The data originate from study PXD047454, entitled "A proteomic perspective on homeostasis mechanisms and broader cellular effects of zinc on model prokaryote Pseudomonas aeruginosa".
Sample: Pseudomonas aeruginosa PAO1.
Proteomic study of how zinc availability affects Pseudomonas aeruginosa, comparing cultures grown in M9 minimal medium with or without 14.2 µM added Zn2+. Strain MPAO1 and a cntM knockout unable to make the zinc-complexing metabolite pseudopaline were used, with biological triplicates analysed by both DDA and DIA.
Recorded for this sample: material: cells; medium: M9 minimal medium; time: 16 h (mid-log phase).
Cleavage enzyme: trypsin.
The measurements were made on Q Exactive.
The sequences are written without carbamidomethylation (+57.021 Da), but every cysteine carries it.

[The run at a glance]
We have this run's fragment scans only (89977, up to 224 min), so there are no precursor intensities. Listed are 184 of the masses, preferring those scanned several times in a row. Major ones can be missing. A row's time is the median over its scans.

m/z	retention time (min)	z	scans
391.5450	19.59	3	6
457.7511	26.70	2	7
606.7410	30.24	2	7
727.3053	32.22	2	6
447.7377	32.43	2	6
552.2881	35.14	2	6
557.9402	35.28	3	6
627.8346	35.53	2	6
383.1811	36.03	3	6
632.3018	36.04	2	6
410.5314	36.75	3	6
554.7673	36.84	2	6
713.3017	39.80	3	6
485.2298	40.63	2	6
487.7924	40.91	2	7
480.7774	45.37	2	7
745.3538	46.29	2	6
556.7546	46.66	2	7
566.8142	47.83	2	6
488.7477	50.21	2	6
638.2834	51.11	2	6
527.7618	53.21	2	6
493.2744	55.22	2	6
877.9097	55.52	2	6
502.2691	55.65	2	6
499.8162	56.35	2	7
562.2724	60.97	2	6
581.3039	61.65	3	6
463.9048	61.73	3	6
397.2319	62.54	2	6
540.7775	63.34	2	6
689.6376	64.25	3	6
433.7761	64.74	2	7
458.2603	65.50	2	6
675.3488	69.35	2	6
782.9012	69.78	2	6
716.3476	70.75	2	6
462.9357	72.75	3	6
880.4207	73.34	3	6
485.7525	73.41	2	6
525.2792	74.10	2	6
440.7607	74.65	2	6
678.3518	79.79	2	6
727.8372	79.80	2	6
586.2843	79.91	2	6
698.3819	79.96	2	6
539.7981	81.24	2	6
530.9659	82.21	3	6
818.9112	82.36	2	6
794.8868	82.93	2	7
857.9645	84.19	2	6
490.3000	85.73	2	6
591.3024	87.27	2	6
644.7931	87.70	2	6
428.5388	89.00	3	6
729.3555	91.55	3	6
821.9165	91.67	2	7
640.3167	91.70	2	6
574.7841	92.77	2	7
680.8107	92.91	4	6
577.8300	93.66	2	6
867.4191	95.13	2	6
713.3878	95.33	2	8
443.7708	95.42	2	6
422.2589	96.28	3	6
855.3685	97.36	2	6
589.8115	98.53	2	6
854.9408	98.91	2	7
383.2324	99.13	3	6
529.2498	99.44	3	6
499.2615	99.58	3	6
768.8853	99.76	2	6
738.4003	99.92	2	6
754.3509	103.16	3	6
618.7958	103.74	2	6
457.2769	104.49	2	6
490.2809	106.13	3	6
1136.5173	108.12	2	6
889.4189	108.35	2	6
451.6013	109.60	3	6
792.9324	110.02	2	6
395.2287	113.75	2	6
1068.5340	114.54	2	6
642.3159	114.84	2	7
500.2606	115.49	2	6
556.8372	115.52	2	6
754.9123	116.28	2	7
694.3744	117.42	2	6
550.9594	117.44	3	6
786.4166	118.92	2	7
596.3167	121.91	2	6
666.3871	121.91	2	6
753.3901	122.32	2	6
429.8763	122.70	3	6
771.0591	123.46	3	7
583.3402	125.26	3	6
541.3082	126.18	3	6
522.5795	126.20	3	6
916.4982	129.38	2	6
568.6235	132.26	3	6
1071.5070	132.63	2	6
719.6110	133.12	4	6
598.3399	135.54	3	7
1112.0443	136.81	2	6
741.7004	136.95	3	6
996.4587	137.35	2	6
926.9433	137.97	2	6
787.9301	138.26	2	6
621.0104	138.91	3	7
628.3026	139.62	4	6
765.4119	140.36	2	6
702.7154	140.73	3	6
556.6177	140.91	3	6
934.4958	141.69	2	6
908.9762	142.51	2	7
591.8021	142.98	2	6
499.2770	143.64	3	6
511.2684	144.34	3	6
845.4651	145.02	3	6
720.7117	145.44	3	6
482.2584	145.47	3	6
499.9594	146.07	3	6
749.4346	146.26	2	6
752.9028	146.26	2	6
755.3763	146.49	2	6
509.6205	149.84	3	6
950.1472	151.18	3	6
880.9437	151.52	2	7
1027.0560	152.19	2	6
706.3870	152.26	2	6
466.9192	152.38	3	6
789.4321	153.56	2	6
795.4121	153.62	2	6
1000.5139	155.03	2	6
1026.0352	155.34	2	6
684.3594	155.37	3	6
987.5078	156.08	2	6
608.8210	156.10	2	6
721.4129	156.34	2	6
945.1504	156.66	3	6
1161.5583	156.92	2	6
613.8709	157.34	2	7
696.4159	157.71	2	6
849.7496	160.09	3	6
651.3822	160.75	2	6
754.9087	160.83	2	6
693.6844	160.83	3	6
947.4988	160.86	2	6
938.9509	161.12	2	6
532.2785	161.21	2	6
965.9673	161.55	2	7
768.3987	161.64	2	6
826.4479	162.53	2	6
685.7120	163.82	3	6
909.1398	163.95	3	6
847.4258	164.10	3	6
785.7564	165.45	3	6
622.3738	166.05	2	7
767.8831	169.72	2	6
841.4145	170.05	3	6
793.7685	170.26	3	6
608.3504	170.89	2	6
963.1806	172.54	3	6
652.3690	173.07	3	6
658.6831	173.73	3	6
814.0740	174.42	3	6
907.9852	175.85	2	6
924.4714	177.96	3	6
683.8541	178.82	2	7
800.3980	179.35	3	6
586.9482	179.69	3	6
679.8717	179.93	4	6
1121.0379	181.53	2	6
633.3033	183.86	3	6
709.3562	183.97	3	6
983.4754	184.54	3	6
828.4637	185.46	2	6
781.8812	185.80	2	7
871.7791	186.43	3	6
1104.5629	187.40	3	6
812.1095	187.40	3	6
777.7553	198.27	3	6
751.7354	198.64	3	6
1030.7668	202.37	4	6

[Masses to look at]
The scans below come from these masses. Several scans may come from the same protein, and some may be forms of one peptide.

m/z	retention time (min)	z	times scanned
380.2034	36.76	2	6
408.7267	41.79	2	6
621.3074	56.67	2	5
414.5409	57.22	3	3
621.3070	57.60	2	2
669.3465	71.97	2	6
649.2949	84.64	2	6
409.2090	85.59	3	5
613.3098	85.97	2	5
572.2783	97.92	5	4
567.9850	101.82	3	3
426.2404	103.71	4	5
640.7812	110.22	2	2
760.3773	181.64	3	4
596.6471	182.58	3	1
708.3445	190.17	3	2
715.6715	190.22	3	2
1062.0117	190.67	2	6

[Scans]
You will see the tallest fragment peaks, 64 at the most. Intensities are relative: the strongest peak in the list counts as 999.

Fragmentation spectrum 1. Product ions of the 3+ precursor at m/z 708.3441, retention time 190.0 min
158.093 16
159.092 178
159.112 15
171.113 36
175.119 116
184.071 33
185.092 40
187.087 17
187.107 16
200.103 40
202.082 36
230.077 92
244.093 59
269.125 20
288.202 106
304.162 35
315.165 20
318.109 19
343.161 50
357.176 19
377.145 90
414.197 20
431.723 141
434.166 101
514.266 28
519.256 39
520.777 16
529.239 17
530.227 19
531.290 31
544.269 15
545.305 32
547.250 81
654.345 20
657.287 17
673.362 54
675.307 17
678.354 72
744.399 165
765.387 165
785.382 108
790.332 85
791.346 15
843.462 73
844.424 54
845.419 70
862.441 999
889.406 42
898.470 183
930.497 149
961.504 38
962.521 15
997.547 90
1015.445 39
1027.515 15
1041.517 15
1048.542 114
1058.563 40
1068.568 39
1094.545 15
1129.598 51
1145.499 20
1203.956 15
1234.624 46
Peak annotations: 175.119 [y1 +R], 288.202 [y2 +L], 531.290 [y4 +NE], 678.354 [y5 +F], 765.387 [y6 +S], 862.441 [y7 +P], 431.723 [y7^2+], 961.504 [y8 +V], 1048.542 [y9 +S], 1234.624 [y10 +W], 230.077 [b2 +ND], 377.145 [b3 +F], 434.166 [b4 +G], 547.250 [b5 +I], 675.307 [b7 +GA], 790.332 [b8 +D], 889.406 [b9 +V], 158.093 [y1-NH3], 514.266 [y4-NH3], 844.424 [y7-H2O], 529.239 [b5-H2O], 530.227 [b5-NH3], 1145.499 [b11-NH3], 202.082 [a2], 519.256 [a5], 159.112 [int. SV-CO], 171.113 [int. GI], 185.092 [int. PS], 187.107 [int. SV], 244.093 [int. NE], 343.161 [int. GADV], 357.176 [int. NEL], 159.092 [immonium W]
Interpretation: NDFGIGADVWSVPSFNELR
Chance of being right: 99%
From: Pyruvate dehydrogenase E1 component (aceE, Q59637)

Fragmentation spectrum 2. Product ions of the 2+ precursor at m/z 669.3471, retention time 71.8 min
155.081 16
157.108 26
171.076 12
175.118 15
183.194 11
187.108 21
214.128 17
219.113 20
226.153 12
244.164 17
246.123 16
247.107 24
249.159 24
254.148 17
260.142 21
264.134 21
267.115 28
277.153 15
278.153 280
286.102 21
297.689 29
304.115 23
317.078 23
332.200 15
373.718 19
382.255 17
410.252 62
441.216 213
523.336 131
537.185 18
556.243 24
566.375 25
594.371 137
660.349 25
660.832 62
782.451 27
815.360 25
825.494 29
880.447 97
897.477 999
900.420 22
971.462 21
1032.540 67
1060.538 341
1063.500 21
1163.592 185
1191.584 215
Peak annotations: 278.153 [y2 +MK], 441.216 [y3 +Y], 556.243 [y4 +D], 815.360 [y7 +AST], 214.128 [b2 +RG], 410.252 [b4 +PV], 523.336 [b5 +I], 594.371 [b6 +A], 297.689 [b6^2+], 782.451 [b8 +ST], 897.477 [b9 +D], 1060.538 [b10 +Y], 1191.584 [b11 +M], 260.142 [y2-H2O], 332.200 [b7-H2O^2+], 880.447 [b9-NH3], 382.255 [a4], 566.375 [a6], 1032.540 [a10], 1163.592 [a11], 660.832 [precursor-NH3^2+], 155.081 [int. GP], 254.148 [int. GPV], 286.102 [int. STD-H2O], 304.115 [int. STD]
Interpretation: RGPVIASTDYMK
Chance of being right: 99%
From: Pyruvate dehydrogenase E1 component (aceE, Q59637)

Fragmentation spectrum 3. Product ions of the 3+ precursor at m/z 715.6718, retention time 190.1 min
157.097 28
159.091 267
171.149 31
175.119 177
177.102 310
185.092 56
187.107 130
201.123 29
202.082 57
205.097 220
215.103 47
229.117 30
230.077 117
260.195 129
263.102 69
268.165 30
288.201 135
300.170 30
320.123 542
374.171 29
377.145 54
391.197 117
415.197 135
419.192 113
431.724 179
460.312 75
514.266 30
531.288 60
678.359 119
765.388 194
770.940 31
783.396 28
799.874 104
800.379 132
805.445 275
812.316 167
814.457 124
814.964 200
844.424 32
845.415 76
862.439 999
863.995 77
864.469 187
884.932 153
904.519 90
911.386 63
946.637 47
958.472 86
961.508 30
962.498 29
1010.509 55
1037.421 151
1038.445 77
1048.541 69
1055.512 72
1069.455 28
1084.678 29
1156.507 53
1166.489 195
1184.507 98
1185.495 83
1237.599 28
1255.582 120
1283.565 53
Against scan 1, the neutral mass is about 21.98 Da heavier. Shared peaks include that scan's y2, y4, y5, y6, y7, y7^2+, y8 and y9. Moved by the same mass: scan 1's b8 to 812.316, b9 to 911.386.
Peak annotations: 175.119 [y1 +R], 288.201 [y2 +L], 531.288 [y4 +NE], 678.359 [y5 +F], 765.388 [y6 +S], 862.439 [y7 +P], 431.724 [y7^2+], 961.508 [y8 +V], 1048.541 [y9 +S], 799.874 [y14^2+], 884.932 [y16^2+ +GI], 958.472 [y17^2+ +F], 230.077 [b2 +ND], 377.145 [b3 +F], 812.316 [b8], 911.386 [b9 +V], 1184.507 [b11 +WS], 1283.565 [b12 +V], 514.266 [y4-NH3], 844.424 [y7-H2O], 845.415 [y7-NH3], 1166.489 [b11-H2O], 202.082 [a2], 1156.507 [a11], 157.097 [int. PS-CO], 177.102 [int. FG-CO], 185.092 [int. PS], 187.107 [int. SV], 205.097 [int. FG], 263.102 [int. DF], 320.123 [int. DFG], 159.091 [immonium W], 800.379 [y14^2+ M+1]
Interpretation: NDFGIGADVWSVPSFNELR + a sodium ion in place of a proton (+21.982 Da) (site open)
Chance of being right: 90%
From: Pyruvate dehydrogenase E1 component (aceE, Q59637)

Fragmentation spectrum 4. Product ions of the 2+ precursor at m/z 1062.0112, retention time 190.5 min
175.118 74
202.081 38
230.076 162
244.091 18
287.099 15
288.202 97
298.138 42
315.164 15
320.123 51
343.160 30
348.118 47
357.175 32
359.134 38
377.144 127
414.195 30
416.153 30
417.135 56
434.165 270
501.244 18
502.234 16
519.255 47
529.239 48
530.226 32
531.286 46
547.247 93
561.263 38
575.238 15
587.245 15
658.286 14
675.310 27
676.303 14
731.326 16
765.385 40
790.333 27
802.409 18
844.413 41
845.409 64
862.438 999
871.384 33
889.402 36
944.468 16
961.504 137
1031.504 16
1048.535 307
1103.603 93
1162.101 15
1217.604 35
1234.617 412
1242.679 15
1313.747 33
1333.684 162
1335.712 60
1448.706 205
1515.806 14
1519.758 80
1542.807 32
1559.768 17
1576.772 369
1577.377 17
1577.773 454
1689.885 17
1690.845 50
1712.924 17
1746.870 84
The same neutral mass as scan 1, at another charge and at about the same time. Shared peaks include scan 1's y1, y2, y4, y6, y7, y8, y9 and y10.
Peak annotations: 175.118 [y1 +R], 288.202 [y2 +L], 531.286 [y4 +NE], 765.385 [y6 +SF], 862.438 [y7 +P], 961.504 [y8 +V], 1048.535 [y9 +S], 1234.617 [y10 +W], 1333.684 [y11 +V], 1448.706 [y12 +D], 1519.758 [y13 +A], 1576.772 [y14 +G], 1746.870 [y16 +GI], 230.076 [b2 +ND], 377.144 [b3 +F], 434.165 [b4 +G], 547.247 [b5 +I], 675.310 [b7 +GA], 790.333 [b8 +D], 889.402 [b9 +V], 845.409 [y7-NH3], 1031.504 [y9-NH3], 359.134 [b3-H2O], 416.153 [b4-H2O], 417.135 [b4-NH3], 529.239 [b5-H2O], 530.226 [b5-NH3], 587.245 [b6-NH3], 658.286 [b7-NH3], 871.384 [b9-H2O], 202.081 [a2], 519.255 [a5], 244.091 [int. NE], 320.123 [int. DFG], 343.160 [int. GADV], 357.175 [int. NEL], 1577.773 [y14 M+1]
Interpretation: NDFGIGADVWSVPSFNELR
Chance of being right: 99%
From: Pyruvate dehydrogenase E1 component (aceE, Q59637)

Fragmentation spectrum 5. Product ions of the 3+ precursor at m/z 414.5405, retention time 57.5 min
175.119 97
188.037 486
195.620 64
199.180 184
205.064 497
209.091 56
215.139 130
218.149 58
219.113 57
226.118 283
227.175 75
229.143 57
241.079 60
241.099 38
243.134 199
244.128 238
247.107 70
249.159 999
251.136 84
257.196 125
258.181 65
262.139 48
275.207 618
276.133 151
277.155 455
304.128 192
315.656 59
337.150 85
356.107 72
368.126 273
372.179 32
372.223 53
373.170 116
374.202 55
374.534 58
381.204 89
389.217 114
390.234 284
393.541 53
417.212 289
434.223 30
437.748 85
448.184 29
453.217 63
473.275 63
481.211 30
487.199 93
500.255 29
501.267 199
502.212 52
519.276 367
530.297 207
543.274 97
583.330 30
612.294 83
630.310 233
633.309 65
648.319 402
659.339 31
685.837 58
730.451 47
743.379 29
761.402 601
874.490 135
Peak annotations: 275.207 [y2 +KK], 390.234 [y3 +D], 195.620 [y3^2+], 519.276 [y4 +E], 648.319 [y5 +E], 761.402 [y6 +L], 381.204 [y6^2+], 874.490 [y7 +L], 437.748 [y7^2+], 205.064 [b2 +GM(+15.99)], 368.126 [b3 +Y], 481.211 [b4 +L], 257.196 [y2-H2O], 258.181 [y2-NH3], 372.223 [y3-H2O], 501.267 [y4-H2O], 251.136 [y4-H2O^2+], 630.310 [y5-H2O], 315.656 [y5-H2O^2+], 304.128 [b3-CH4SO], 417.212 [b4-CH4SO], 530.297 [b5-CH4SO], 659.339 [b6-CH4SO], 453.217 [a4], 199.180 [int. LL-CO], 215.139 [int. LE-CO], 227.175 [int. LL], 243.134 [int. LE], 244.128 [int. DK], 249.159 [int. YL-CO], 277.155 [int. YL], 372.179 [int. LEE], 373.170 [int. EDK], 487.199 [int. LEED], 502.212 [int. EEDK]
Interpretation: GM(+15.99)YLLEEDKK
Chance of being right: 99%
From: Pyruvate dehydrogenase E1 component (aceE, Q59637)

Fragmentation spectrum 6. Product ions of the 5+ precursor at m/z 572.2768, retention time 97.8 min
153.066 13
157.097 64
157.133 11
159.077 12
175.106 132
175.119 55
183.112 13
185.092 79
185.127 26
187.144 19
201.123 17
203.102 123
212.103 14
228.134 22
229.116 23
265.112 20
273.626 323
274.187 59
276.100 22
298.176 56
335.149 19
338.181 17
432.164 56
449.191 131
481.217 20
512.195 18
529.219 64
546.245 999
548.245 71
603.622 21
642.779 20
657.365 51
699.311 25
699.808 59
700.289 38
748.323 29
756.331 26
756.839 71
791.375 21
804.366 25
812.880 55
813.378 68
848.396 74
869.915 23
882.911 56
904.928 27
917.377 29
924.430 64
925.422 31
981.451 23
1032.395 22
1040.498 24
Peak annotations: 175.119 [y1 +R], 335.149 [y2 +C], 449.191 [y3 +N], 546.245 [y4 +P], 273.626 [y4^2+], 203.102 [b2 +TT], 432.164 [y3-NH3], 529.219 [y4-NH3], 265.112 [y4-NH3^2+], 185.092 [b2-H2O], 298.176 [b3-H2O], 1040.498 [b20-H2O^2+], 175.106 [a2], 157.133 [int. LA-CO], 159.077 [int. AS], 185.127 [int. LA], 212.103 [int. PN], 228.134 [int. LN], 338.181 [int. SHL]
Interpretation: TTLNGEGLQHEDGHSHLLASTIPNCR
Chance of being right: 60%
From: Pyruvate dehydrogenase E1 component (aceE, Q59637), if the peptide is right

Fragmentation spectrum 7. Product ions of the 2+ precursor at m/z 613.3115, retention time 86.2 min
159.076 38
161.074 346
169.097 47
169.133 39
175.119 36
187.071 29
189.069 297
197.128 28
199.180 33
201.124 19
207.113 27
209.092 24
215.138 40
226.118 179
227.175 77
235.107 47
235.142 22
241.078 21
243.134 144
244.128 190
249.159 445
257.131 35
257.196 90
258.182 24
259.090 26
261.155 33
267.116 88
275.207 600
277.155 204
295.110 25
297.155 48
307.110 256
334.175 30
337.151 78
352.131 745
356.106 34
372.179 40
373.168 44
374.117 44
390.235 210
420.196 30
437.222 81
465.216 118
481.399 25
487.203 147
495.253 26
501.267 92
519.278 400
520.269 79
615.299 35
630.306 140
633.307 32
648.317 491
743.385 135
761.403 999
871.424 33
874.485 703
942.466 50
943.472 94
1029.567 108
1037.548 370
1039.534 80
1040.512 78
Compared with scan 5, this peptide measures about 15.99 Da lighter. The peaks in common include that scan's y2, y3, y4, y5, y6 and y7. Moved by the same mass: that scan's b2 to 189.069, b3 to 352.131, b4 to 465.216.
Peak annotations: 275.207 [y2 +KK], 390.235 [y3 +D], 519.278 [y4 +E], 648.317 [y5 +E], 761.403 [y6 +L], 874.485 [y7 +L], 1037.548 [y8 +Y], 189.069 [b2 +GM], 352.131 [b3 +Y], 465.216 [b4 +L], 257.196 [y2-H2O], 258.182 [y2-NH3], 501.267 [y4-H2O], 630.306 [y5-H2O], 743.385 [y6-H2O], 161.074 [a2], 437.222 [a4], 199.180 [int. LL-CO], 215.138 [int. LE-CO], 227.175 [int. LL], 243.134 [int. LE], 244.128 [int. DK], 249.159 [int. YL-CO], 259.090 [int. EE], 267.116 [int. MY-CO], 277.155 [int. YL], 295.110 [int. MY], 356.106 [int. EED-H2O], 372.179 [int. LEE], 373.168 [int. EDK], 374.117 [int. EED], 487.203 [int. LEED]
Interpretation: GMYLLEEDKK
Chance of being right: 99%
From: Pyruvate dehydrogenase E1 component (aceE, Q59637)

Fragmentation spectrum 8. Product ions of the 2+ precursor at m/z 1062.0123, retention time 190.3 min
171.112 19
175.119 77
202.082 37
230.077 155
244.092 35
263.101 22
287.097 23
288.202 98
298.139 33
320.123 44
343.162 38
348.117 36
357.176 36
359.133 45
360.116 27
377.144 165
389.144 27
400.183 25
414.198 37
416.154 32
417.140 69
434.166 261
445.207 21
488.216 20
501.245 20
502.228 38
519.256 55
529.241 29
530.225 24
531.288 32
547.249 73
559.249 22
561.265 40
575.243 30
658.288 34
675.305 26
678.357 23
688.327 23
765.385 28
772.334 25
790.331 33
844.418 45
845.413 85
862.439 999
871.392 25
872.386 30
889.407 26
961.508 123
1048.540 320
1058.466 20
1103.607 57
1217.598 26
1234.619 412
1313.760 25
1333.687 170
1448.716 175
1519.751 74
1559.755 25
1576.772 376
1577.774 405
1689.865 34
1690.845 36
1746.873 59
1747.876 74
Same neutral mass as scan 1, in a different charge state and at about the same time. The peaks in common include scan 1's y2, y4, y5, y6, y7, y8, y9 and y10.
Peak annotations: 175.119 [y1 +R], 288.202 [y2 +L], 531.288 [y4 +NE], 678.357 [y5 +F], 765.385 [y6 +S], 862.439 [y7 +P], 961.508 [y8 +V], 1048.540 [y9 +S], 1234.619 [y10 +W], 1333.687 [y11 +V], 1448.716 [y12 +D], 1519.751 [y13 +A], 1576.772 [y14 +G], 1689.865 [y15 +I], 1746.873 [y16 +G], 230.077 [b2 +ND], 377.144 [b3 +F], 434.166 [b4 +G], 547.249 [b5 +I], 675.305 [b7 +GA], 790.331 [b8 +D], 889.407 [b9 +V], 845.413 [y7-NH3], 1217.598 [y10-NH3], 1559.755 [y14-NH3], 359.133 [b3-H2O], 360.116 [b3-NH3], 416.154 [b4-H2O], 417.140 [b4-NH3], 529.241 [b5-H2O], 530.225 [b5-NH3], 658.288 [b7-NH3], 871.392 [b9-H2O], 202.082 [a2], 519.256 [a5], 171.112 [int. GI], 244.092 [int. NE], 263.101 [int. DF], 320.123 [int. DFG], 343.162 [int. GADV], 357.176 [int. NEL], 488.216 [int. DVWS], 575.243 [int. PSFNE], 688.327 [int. PSFNEL], 1577.774 [y14 M+1], 1747.876 [y16 M+1]
Interpretation: NDFGIGADVWSVPSFNELR
Chance of being right: 99%
From: Pyruvate dehydrogenase E1 component (aceE, Q59637)

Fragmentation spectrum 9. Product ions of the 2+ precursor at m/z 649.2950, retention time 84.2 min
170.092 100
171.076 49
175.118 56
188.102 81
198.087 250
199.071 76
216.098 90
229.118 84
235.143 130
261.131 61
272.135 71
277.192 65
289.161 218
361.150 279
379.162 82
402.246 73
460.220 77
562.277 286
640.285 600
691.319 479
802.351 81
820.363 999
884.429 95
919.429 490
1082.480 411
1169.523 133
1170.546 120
Peak annotations: 175.118 [y1 +R], 289.161 [y3 +GG], 402.246 [y4 +L], 562.277 [y5 +C], 691.319 [y6 +E], 820.363 [y7 +E], 919.429 [y8 +V], 460.220 [y8^2+], 1169.523 [y10 +SY], 216.098 [b2 +QS], 379.162 [b3 +Y], 272.135 [y3-NH3], 802.351 [y7-H2O], 198.087 [b2-H2O], 199.071 [b2-NH3], 361.150 [b3-H2O], 188.102 [a2], 640.285 [precursor-H2O^2+], 229.118 [int. VE]
Interpretation: QSYVEECLGGR
Chance of being right: 99%
From: Pyruvate dehydrogenase E1 component (aceE, Q59637)

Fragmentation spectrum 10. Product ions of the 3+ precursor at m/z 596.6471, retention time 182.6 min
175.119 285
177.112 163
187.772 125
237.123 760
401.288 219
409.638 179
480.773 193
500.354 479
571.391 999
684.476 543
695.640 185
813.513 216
Peak annotations: 175.119 [y1 +R], 401.288 [y3 +II], 500.354 [y4 +V], 571.391 [y5 +A], 684.476 [y6 +L], 813.513 [y7 +E], 237.123 [a2]
Interpretation: TYDPTYAYELAVIIR
Chance of being right: 90%
From: Pyruvate dehydrogenase E1 component (aceE, Q59637)

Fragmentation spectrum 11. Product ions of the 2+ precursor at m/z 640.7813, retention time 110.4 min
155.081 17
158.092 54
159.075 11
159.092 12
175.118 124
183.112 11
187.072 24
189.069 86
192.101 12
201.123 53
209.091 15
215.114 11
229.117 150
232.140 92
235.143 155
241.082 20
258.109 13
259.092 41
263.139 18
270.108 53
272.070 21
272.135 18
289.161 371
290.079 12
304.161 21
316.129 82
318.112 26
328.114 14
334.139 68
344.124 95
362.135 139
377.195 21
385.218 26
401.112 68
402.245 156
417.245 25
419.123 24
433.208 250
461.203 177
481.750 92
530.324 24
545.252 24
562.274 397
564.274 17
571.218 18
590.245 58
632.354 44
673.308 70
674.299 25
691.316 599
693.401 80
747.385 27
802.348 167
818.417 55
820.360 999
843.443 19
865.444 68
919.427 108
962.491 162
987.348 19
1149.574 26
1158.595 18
Compared with scan 9, the neutral mass is about 17.03 Da lighter. Shared peaks include that scan's y1, y3, y4, y5, y6, y7 and y8. Shifted by that mass: that scan's b3 to 362.135.
Peak annotations: 175.118 [y1 +R], 232.140 [y2 +G], 289.161 [y3 +G], 402.245 [y4 +L], 562.274 [y5 +C], 691.316 [y6 +E], 820.360 [y7 +E], 919.427 [y8 +V], 362.135 [b3 +(-17.03)-QSY], 461.203 [b4 +V], 590.245 [b5 +E], 158.092 [y1-NH3], 215.114 [y2-NH3], 272.135 [y3-NH3], 385.218 [y4-NH3], 545.252 [y5-NH3], 673.308 [y6-H2O], 802.348 [y7-H2O], 344.124 [b3-H2O], 334.139 [a3], 433.208 [a4], 201.123 [int. VE-CO], 229.117 [int. VE], 235.143 [int. YV-CO], 241.082 [int. EE-H2O], 259.092 [int. EE], 263.139 [int. YV], 272.070 [int. EC-H2O], 290.079 [int. EC], 401.112 [int. EEC-H2O], 419.123 [int. EEC]
Interpretation: (-17.03)-QSYVEECLGGR
Chance of being right: 99%
From: Pyruvate dehydrogenase E1 component (aceE, Q59637)
Probably co-isolated: MGEPGDYLIER (2+), giving 189.069 [b2], 304.161 [y2], 318.112 [b3], 417.245 [y3], 865.444 [y7], 962.491 [y8]

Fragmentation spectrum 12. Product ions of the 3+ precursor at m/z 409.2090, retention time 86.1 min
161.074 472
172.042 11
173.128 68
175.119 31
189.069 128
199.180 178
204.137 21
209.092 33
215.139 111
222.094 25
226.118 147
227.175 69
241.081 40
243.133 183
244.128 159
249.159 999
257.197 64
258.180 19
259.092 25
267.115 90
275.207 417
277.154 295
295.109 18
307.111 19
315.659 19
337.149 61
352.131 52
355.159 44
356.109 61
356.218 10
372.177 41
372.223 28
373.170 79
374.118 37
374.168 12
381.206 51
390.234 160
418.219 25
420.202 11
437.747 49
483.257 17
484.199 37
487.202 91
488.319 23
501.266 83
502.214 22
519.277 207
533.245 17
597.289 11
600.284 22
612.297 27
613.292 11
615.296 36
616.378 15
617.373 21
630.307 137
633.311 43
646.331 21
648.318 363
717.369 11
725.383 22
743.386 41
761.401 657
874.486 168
The same neutral mass as scan 7, in a different charge state and at about the same time. Recurring here: scan 7's b2, b3, y2, y3, y4, y5, y6 and y7.
Peak annotations: 275.207 [y2 +KK], 390.234 [y3 +D], 519.277 [y4 +E], 648.318 [y5 +E], 761.401 [y6 +L], 381.206 [y6^2+], 874.486 [y7 +L], 437.747 [y7^2+], 189.069 [b2 +GM], 352.131 [b3 +Y], 257.197 [y2-H2O], 258.180 [y2-NH3], 372.223 [y3-H2O], 501.266 [y4-H2O], 630.307 [y5-H2O], 315.659 [y5-H2O^2+], 743.386 [y6-H2O], 161.074 [a2], 199.180 [int. LL-CO], 215.139 [int. LE-CO], 227.175 [int. LL], 241.081 [int. EE-H2O], 243.133 [int. LE], 244.128 [int. DK], 249.159 [int. YL-CO], 259.092 [int. EE], 267.115 [int. MY-CO], 277.154 [int. YL], 295.109 [int. MY], 355.159 [int. EDK-H2O], 356.109 [int. EED-H2O], 356.218 [int. LLE], 372.177 [int. LEE], 373.170 [int. EDK], 374.118 [int. EED], 487.202 [int. LEED], 502.214 [int. EEDK]
Interpretation: GMYLLEEDKK
Chance of being right: 99%
From: Pyruvate dehydrogenase E1 component (aceE, Q59637)

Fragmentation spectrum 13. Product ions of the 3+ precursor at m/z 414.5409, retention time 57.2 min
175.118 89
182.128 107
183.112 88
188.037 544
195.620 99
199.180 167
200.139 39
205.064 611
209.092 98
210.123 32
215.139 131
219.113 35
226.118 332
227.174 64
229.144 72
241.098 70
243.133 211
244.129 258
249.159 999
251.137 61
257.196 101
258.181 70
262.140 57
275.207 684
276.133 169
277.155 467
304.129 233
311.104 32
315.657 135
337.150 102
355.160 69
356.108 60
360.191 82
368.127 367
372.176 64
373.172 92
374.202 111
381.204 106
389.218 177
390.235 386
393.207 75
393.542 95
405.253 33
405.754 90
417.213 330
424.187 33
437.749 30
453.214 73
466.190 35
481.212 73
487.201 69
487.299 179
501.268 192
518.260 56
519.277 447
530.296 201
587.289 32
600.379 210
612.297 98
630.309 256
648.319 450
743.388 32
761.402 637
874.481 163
The same precursor as scan 5 and at about the same time. Shared peaks include scan 5's y3, y3^2+, y4, y5, y6, y6^2+, y7 and y7^2+.
Peak annotations: 275.207 [y2 +KK], 390.235 [y3 +D], 195.620 [y3^2+], 519.277 [y4 +E], 648.319 [y5 +E], 761.402 [y6 +L], 381.204 [y6^2+], 874.481 [y7 +L], 437.749 [y7^2+], 205.064 [b2 +GM(+15.99)], 368.127 [b3 +Y], 481.212 [b4 +L], 257.196 [y2-H2O], 258.181 [y2-NH3], 501.268 [y4-H2O], 251.137 [y4-H2O^2+], 630.309 [y5-H2O], 315.657 [y5-H2O^2+], 743.388 [y6-H2O], 304.129 [b3-CH4SO], 417.213 [b4-CH4SO], 530.296 [b5-CH4SO], 453.214 [a4], 393.207 [precursor-CH4SO^3+], 199.180 [int. LL-CO], 215.139 [int. LE-CO], 227.174 [int. LL], 243.133 [int. LE], 244.129 [int. DK], 249.159 [int. YL-CO], 277.155 [int. YL], 311.104 [int. M(+15.99)Y], 355.160 [int. EDK-H2O], 372.176 [int. LEE], 373.172 [int. EDK], 424.187 [int. M(+15.99)YL], 487.201 [int. LEED], 393.542 [precursor-CH4SO^3+ M+1]
Interpretation: GM(+15.99)YLLEEDKK
Chance of being right: 99%
From: Pyruvate dehydrogenase E1 component (aceE, Q59637)

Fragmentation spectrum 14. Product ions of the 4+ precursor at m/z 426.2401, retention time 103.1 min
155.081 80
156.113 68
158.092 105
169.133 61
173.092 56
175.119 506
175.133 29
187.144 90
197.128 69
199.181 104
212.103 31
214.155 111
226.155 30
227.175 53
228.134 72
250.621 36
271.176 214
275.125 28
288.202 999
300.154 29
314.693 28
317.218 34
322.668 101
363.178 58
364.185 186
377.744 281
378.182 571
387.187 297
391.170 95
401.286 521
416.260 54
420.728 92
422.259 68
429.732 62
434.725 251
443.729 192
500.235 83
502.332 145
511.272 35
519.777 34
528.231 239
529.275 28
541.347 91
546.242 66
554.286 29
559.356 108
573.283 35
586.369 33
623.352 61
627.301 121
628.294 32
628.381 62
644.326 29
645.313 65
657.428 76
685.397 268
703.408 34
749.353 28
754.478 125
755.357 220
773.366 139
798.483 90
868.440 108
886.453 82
Peak annotations: 175.119 [y1 +R], 288.202 [y2 +L], 401.286 [y3 +I], 502.332 [y4 +T], 559.356 [y5 +G], 703.408 [y7 +GS], 546.242 [b5], 645.313 [b6 +V], 773.366 [b7 +Q], 387.187 [b7^2+], 886.453 [b8 +L], 443.729 [b8^2+], 158.092 [y1-NH3], 271.176 [y2-NH3], 541.347 [y5-H2O], 628.381 [y6-H2O], 314.693 [y6-H2O^2+], 685.397 [y7-H2O], 798.483 [y8-H2O], 391.170 [b4-H2O], 528.231 [b5-H2O], 627.301 [b6-H2O], 755.357 [b7-H2O], 378.182 [b7-H2O^2+], 868.440 [b8-H2O], 434.725 [b8-H2O^2+], 519.777 [b10-H2O^2+], 173.092 [a2], 199.181 [int. LL-CO], 227.175 [int. LL], 228.134 [int. VQ], 275.125 [int. HH]
Interpretation: EAAHHVQLLGSGTILR
Chance of being right: 99%
From: Pyruvate dehydrogenase E1 component (aceE, Q59637)

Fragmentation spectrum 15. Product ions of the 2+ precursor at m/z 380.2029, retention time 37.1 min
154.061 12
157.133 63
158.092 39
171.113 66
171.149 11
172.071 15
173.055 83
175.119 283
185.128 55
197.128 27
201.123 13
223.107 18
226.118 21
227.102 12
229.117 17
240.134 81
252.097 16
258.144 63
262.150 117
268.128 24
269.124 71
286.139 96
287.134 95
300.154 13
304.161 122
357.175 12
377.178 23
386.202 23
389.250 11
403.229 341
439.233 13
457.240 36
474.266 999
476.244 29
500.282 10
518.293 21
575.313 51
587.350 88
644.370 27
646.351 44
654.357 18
Peak annotations: 175.119 [y1 +R], 304.161 [y2 +E], 403.229 [y3 +V], 474.266 [y4 +A], 587.350 [y5 +L], 644.370 [y6 +G], 173.055 [b2 +DG], 286.139 [b3 +L], 357.175 [b4 +A], 158.092 [y1-NH3], 287.134 [y2-NH3], 386.202 [y3-NH3], 457.240 [y4-NH3], 268.128 [b3-H2O], 258.144 [a3], 157.133 [int. LA-CO], 171.113 [int. GL], 185.128 [int. LA], 201.123 [int. VE-CO], 229.117 [int. VE], 300.154 [int. AVE]
Interpretation: DGLAVER
Chance of being right: 99%
From: Pyruvate dehydrogenase E1 component (aceE, Q59637)

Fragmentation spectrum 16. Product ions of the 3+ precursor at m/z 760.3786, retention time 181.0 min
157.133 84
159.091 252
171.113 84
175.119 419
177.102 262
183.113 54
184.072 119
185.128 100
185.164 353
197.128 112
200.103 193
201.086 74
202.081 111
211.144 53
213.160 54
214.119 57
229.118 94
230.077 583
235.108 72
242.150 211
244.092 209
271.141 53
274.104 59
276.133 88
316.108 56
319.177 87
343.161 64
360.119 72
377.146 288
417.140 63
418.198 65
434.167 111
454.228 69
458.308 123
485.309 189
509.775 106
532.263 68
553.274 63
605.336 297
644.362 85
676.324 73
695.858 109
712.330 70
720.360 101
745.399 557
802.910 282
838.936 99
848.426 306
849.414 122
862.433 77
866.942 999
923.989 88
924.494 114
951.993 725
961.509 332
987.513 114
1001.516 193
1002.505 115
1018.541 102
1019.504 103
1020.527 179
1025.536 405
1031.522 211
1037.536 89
Compared with scan 1, the neutral mass is about 156.10 Da heavier. Shared peaks include scan 1's b2, b3, b4 and y1. Shifted by that mass, divided by the ion's charge: scan 1's y7 to 1018.541 (y8 here), y7^2+ to 509.775 (y8^2+ here).
Peak annotations: 175.119 [y1 +R], 1018.541 [y8], 509.775 [y8^2+], 695.858 [y11^2+ +WSV], 745.399 [y12^2+ +V], 802.910 [y13^2+ +D], 866.942 [y15^2+ +GA], 951.993 [y17^2+ +GI], 1025.536 [y18^2+ +F], 230.077 [b2 +ND], 377.146 [b3 +F], 434.167 [b4 +G], 1001.516 [y8-NH3], 360.119 [b3-NH3], 417.140 [b4-NH3], 202.081 [a2], 171.113 [int. GI], 197.128 [int. VP], 235.108 [int. SF], 242.150 [int. IGA], 244.092 [int. NE], 343.161 [int. GADV], 159.091 [immonium W]
Interpretation: NDFGIGADVWSVPSFNELRR
Chance of being right: 90%
From: Pyruvate dehydrogenase E1 component (aceE, Q59637)
Probably co-isolated: AAGFDGVEIHGANGYLLDQFLQDSTNKR (4+), giving 200.103 [b3], 605.336 [y5], 720.360 [y6], 848.426 [y7], 961.509 [y8]

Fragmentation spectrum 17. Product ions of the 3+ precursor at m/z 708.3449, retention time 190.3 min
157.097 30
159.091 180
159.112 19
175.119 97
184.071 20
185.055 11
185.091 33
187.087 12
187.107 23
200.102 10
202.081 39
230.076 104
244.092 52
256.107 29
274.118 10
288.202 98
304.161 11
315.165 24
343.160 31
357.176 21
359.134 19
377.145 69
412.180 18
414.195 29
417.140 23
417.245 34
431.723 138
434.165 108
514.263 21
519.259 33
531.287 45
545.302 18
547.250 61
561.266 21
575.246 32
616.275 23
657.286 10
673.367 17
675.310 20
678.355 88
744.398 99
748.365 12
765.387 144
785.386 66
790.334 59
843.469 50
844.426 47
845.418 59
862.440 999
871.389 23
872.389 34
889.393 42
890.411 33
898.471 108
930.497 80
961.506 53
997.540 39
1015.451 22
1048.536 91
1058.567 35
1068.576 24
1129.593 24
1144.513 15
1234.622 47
The same precursor as scan 1 and at about the same time. The peaks in common include that scan's y4, y5, y6, y7, y7^2+, y8, y9 and y10.
Peak annotations: 175.119 [y1 +R], 288.202 [y2 +L], 417.245 [y3 +E], 531.287 [y4 +N], 678.355 [y5 +F], 765.387 [y6 +S], 862.440 [y7 +P], 431.723 [y7^2+], 961.506 [y8 +V], 1048.536 [y9 +S], 1234.622 [y10 +W], 230.076 [b2 +ND], 377.145 [b3 +F], 434.165 [b4 +G], 547.250 [b5 +I], 675.310 [b7 +GA], 790.334 [b8 +D], 514.263 [y4-NH3], 748.365 [y6-NH3], 844.426 [y7-H2O], 359.134 [b3-H2O], 417.140 [b4-NH3], 871.389 [b9-H2O], 1144.513 [b11-H2O], 202.081 [a2], 157.097 [int. PS-CO], 159.112 [int. SV-CO], 185.091 [int. PS], 187.107 [int. SV], 244.092 [int. NE], 256.107 [int. WS-H2O], 274.118 [int. WS], 343.160 [int. GADV], 357.176 [int. NEL], 575.246 [int. PSFNE], 159.091 [immonium W]
Interpretation: NDFGIGADVWSVPSFNELR
Chance of being right: 99%
From: Pyruvate dehydrogenase E1 component (aceE, Q59637)

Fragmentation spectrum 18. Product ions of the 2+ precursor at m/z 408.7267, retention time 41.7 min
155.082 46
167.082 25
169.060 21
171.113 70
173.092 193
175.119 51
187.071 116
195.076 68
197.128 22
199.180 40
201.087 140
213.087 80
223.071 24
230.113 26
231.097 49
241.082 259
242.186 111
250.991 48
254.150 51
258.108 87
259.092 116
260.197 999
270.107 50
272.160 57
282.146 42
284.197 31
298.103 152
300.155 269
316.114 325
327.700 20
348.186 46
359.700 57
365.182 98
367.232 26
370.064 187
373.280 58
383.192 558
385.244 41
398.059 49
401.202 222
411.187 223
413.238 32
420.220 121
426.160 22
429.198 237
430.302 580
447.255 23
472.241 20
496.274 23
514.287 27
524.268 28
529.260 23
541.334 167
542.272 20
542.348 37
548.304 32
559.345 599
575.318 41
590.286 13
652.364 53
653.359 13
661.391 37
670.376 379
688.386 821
Peak annotations: 260.197 [y2 +IK], 373.280 [y3 +I], 430.302 [y4 +G], 559.345 [y5 +E], 688.386 [y6 +E], 258.108 [b3 +GAE], 242.186 [y2-H2O], 541.334 [y5-H2O], 670.376 [y6-H2O], 426.160 [b5-H2O], 230.113 [a3], 169.060 [int. EG-H2O], 171.113 [int. GI], 173.092 [int. AE-CO], 187.071 [int. EG], 201.087 [int. AE], 231.097 [int. EE-CO], 241.082 [int. EE-H2O], 259.092 [int. EE], 282.146 [int. EGI-H2O], 284.197 [int. GII], 298.103 [int. EEG-H2O], 300.155 [int. EGI], 316.114 [int. EEG], 413.238 [int. EGII], 429.198 [int. EEGI]
Interpretation: GAEEGIIK
Chance of being right: 99%
From: Pyruvate dehydrogenase E1 component (aceE, Q59637)

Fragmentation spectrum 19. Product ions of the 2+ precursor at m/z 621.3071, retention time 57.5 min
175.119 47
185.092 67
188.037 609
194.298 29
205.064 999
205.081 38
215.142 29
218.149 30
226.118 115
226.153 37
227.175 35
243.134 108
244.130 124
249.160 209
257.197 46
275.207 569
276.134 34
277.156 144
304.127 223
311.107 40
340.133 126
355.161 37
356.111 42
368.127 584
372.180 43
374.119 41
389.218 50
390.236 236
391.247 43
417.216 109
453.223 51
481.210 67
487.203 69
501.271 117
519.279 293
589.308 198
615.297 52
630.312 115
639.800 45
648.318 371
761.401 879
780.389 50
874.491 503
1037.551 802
The same neutral mass as scan 5, in a different charge state and at about the same time. The peaks in common include that scan's b3, b4, y2, y3, y4, y5, y6 and y7.
Peak annotations: 275.207 [y2 +KK], 390.236 [y3 +D], 519.279 [y4 +E], 648.318 [y5 +E], 761.401 [y6 +L], 874.491 [y7 +L], 1037.551 [y8 +Y], 205.064 [b2 +GM(+15.99)], 368.127 [b3 +Y], 481.210 [b4 +L], 257.197 [y2-H2O], 501.271 [y4-H2O], 630.312 [y5-H2O], 304.127 [b3-CH4SO], 417.216 [b4-CH4SO], 340.133 [a3], 589.308 [precursor-CH4SO^2+], 227.175 [int. LL], 243.134 [int. LE], 244.130 [int. DK], 249.160 [int. YL-CO], 277.156 [int. YL], 311.107 [int. M(+15.99)Y], 356.111 [int. EED-H2O], 374.119 [int. EED], 487.203 [int. LEED]
Interpretation: GM(+15.99)YLLEEDKK
Chance of being right: 99%
From: Pyruvate dehydrogenase E1 component (aceE, Q59637)

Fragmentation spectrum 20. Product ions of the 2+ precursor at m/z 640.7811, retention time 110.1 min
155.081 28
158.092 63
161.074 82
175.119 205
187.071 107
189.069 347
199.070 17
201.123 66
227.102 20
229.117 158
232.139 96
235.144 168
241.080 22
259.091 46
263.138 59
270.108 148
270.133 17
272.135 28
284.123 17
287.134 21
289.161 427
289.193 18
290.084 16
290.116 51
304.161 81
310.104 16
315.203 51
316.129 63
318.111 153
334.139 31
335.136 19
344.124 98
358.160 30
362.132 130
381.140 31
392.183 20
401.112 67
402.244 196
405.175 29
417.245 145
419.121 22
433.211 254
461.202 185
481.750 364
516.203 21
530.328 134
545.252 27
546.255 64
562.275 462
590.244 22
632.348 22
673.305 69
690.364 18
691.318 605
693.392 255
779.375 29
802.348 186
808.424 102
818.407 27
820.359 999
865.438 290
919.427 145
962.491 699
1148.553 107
Same precursor as scan 11 and at about the same time. The peaks in common include scan 11's y1, y2, y3, y4, y5, y6, y7 and y8.
Peak annotations: 175.119 [y1 +R], 232.139 [y2 +G], 289.161 [y3 +G], 402.244 [y4 +L], 562.275 [y5 +C], 691.318 [y6 +E], 820.359 [y7 +E], 919.427 [y8 +V], 199.070 [b2 +(-17.03)-QS], 362.132 [b3 +Y], 461.202 [b4 +V], 590.244 [b5 +E], 158.092 [y1-NH3], 272.135 [y3-NH3], 545.252 [y5-NH3], 673.305 [y6-H2O], 802.348 [y7-H2O], 344.124 [b3-H2O], 334.139 [a3], 201.123 [int. VE-CO], 229.117 [int. VE], 235.144 [int. YV-CO], 241.080 [int. EE-H2O], 259.091 [int. EE], 263.138 [int. YV], 358.160 [int. VEE], 392.183 [int. YVE], 401.112 [int. EEC-H2O], 419.121 [int. EEC]
Interpretation: (-17.03)-QSYVEECLGGR
Chance of being right: 99%
From: Pyruvate dehydrogenase E1 component (aceE, Q59637)
Probably co-isolated: MGEPGDYLIER (2+), giving 189.069 [b2], 304.161 [y2], 318.111 [b3], 417.245 [y3], 530.328 [y4], 693.392 [y5], 865.438 [y7], 962.491 [y8], 1148.553 [y10]

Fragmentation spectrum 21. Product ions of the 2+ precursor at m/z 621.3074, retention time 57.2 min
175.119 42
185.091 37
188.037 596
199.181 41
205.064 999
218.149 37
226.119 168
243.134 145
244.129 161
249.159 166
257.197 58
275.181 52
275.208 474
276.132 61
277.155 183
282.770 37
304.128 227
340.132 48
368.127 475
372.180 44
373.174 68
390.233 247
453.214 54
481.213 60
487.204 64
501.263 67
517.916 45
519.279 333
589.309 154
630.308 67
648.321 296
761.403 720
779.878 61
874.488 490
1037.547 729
The same neutral mass as scan 5, in a different charge state and at about the same time. Recurring here: that scan's b3, b4, y2, y3, y4, y5, y6 and y7.
Peak annotations: 275.208 [y2 +KK], 390.233 [y3 +D], 519.279 [y4 +E], 648.321 [y5 +E], 761.403 [y6 +L], 874.488 [y7 +L], 1037.547 [y8 +Y], 205.064 [b2 +GM(+15.99)], 368.127 [b3 +Y], 481.213 [b4 +L], 257.197 [y2-H2O], 501.263 [y4-H2O], 630.308 [y5-H2O], 304.128 [b3-CH4SO], 340.132 [a3], 453.214 [a4], 589.309 [precursor-CH4SO^2+], 243.134 [int. LE], 244.129 [int. DK], 249.159 [int. YL-CO], 277.155 [int. YL], 373.174 [int. EDK], 487.204 [int. LEED]
Interpretation: GM(+15.99)YLLEEDKK
Chance of being right: 99%
From: Pyruvate dehydrogenase E1 component (aceE, Q59637)

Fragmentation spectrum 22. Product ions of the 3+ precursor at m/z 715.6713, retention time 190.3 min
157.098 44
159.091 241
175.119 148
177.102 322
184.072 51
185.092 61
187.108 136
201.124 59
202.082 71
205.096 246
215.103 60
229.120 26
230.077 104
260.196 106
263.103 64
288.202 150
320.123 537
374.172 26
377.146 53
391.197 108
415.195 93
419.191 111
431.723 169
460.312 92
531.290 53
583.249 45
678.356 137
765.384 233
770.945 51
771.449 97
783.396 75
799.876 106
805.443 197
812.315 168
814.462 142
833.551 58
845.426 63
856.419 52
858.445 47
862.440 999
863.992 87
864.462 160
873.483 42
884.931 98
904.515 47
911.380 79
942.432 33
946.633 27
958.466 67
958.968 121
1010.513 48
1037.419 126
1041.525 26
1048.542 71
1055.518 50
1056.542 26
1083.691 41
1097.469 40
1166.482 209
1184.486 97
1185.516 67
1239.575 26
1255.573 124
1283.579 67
Same precursor as scan 3 and at about the same time. Recurring here: that scan's y5, y6, y7, y7^2+, y9, y14^2+, y16^2+ and y17^2+.
Peak annotations: 175.119 [y1 +R], 288.202 [y2 +L], 531.290 [y4 +NE], 678.356 [y5 +F], 765.384 [y6 +S], 862.440 [y7 +P], 431.723 [y7^2+], 1048.542 [y9 +SV], 799.876 [y14^2+], 856.419 [y15^2+ +I], 884.931 [y16^2+ +G], 958.466 [y17^2+ +F], 230.077 [b2 +ND], 377.146 [b3 +F], 812.315 [b8], 911.380 [b9 +V], 1097.469 [b10 +W], 1184.486 [b11 +S], 1283.579 [b12 +V], 845.426 [y7-NH3], 1166.482 [b11-H2O], 202.082 [a2], 1255.573 [a12], 157.098 [int. PS-CO], 177.102 [int. FG-CO], 185.092 [int. PS], 187.108 [int. SV], 205.096 [int. FG], 263.103 [int. DF], 320.123 [int. DFG], 159.091 [immonium W], 958.968 [y17^2+ M+1]
Interpretation: NDFGIGADVWSVPSFNELR and a sodium ion in place of a proton (+21.982 Da), position not fixed by the fragments
Chance of being right: 90%
From: Pyruvate dehydrogenase E1 component (aceE, Q59637)

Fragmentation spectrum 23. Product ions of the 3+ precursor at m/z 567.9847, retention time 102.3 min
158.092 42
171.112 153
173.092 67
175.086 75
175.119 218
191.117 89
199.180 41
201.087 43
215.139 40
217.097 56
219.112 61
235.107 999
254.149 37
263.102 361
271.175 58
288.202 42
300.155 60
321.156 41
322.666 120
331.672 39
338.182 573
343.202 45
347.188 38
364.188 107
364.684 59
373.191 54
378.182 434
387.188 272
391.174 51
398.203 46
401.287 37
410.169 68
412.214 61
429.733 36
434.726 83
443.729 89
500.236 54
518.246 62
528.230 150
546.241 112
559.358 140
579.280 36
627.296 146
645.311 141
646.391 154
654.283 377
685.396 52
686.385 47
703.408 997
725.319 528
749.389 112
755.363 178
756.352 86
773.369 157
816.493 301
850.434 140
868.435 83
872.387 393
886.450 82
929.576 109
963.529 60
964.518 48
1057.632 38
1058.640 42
Same neutral mass as scan 14, at another charge. Recurring here: scan 14's b7^2+, b8, b8^2+, y1, y2, y3, y5 and y7.
Peak annotations: 175.119 [y1 +R], 288.202 [y2 +L], 401.287 [y3 +I], 559.358 [y5 +GT], 646.391 [y6 +S], 703.408 [y7 +G], 816.493 [y8 +L], 929.576 [y9 +L], 1057.632 [y10 +Q], 201.087 [b2 +EA], 546.241 [b5 +AHH], 645.311 [b6 +V], 773.369 [b7 +Q], 387.188 [b7^2+], 886.450 [b8 +L], 443.729 [b8^2+], 158.092 [y1-NH3], 271.175 [y2-NH3], 685.396 [y7-H2O], 686.385 [y7-NH3], 343.202 [y7-H2O^2+], 391.174 [b4-H2O], 528.230 [b5-H2O], 627.296 [b6-H2O], 755.363 [b7-H2O], 378.182 [b7-H2O^2+], 868.435 [b8-H2O], 434.726 [b8-H2O^2+], 173.092 [a2], 518.246 [a5], 171.112 [int. LG], 215.139 [int. TI], 1058.640 [y10 M+1]
Interpretation: EAAHHVQLLGSGTILR
Chance of being right: 99%
From: Pyruvate dehydrogenase E1 component (aceE, Q59637)

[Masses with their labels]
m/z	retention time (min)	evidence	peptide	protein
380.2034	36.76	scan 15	DGLAVER	aceE
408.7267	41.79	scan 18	GAEEGIIK	aceE
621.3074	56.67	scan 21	GM(+15.99)YLLEEDKK	aceE
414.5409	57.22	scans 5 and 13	GM(+15.99)YLLEEDKK	aceE
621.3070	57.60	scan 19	GM(+15.99)YLLEEDKK	aceE
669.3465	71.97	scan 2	RGPVIASTDYMK	aceE
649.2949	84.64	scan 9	QSYVEECLGGR	aceE
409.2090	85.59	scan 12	GMYLLEEDKK	aceE
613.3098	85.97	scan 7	GMYLLEEDKK	aceE
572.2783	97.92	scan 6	TTLNGEGLQHEDGHSHLLASTIPNCR (uncertain)	aceE, if the peptide is right
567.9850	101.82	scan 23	EAAHHVQLLGSGTILR	aceE
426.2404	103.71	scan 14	EAAHHVQLLGSGTILR	aceE
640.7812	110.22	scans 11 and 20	(-17.03)-QSYVEECLGGR	aceE
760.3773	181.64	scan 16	NDFGIGADVWSVPSFNELRR	aceE
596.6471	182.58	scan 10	TYDPTYAYELAVIIR	aceE
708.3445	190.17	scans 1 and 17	NDFGIGADVWSVPSFNELR	aceE
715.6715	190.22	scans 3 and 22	NDFGIGADVWSVPSFNELR with a sodium ion in place of a proton (+21.982 Da); the site is not settled	aceE
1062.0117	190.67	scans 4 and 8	NDFGIGADVWSVPSFNELR	aceE

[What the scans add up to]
- Scans 1, 2, 3, 4, 5, 7, 8, 9, 10, 11, 12, 13, 14, 15, 16, 17, 18, 19, 20, 21, 22 and 23: 9 peptides of Pyruvate dehydrogenase E1 component (aceE, Q59637). These scans cover residues 651-665, 697-730, 741-767 and 779-801 of its 882 residues. Scan 6 may belong here too.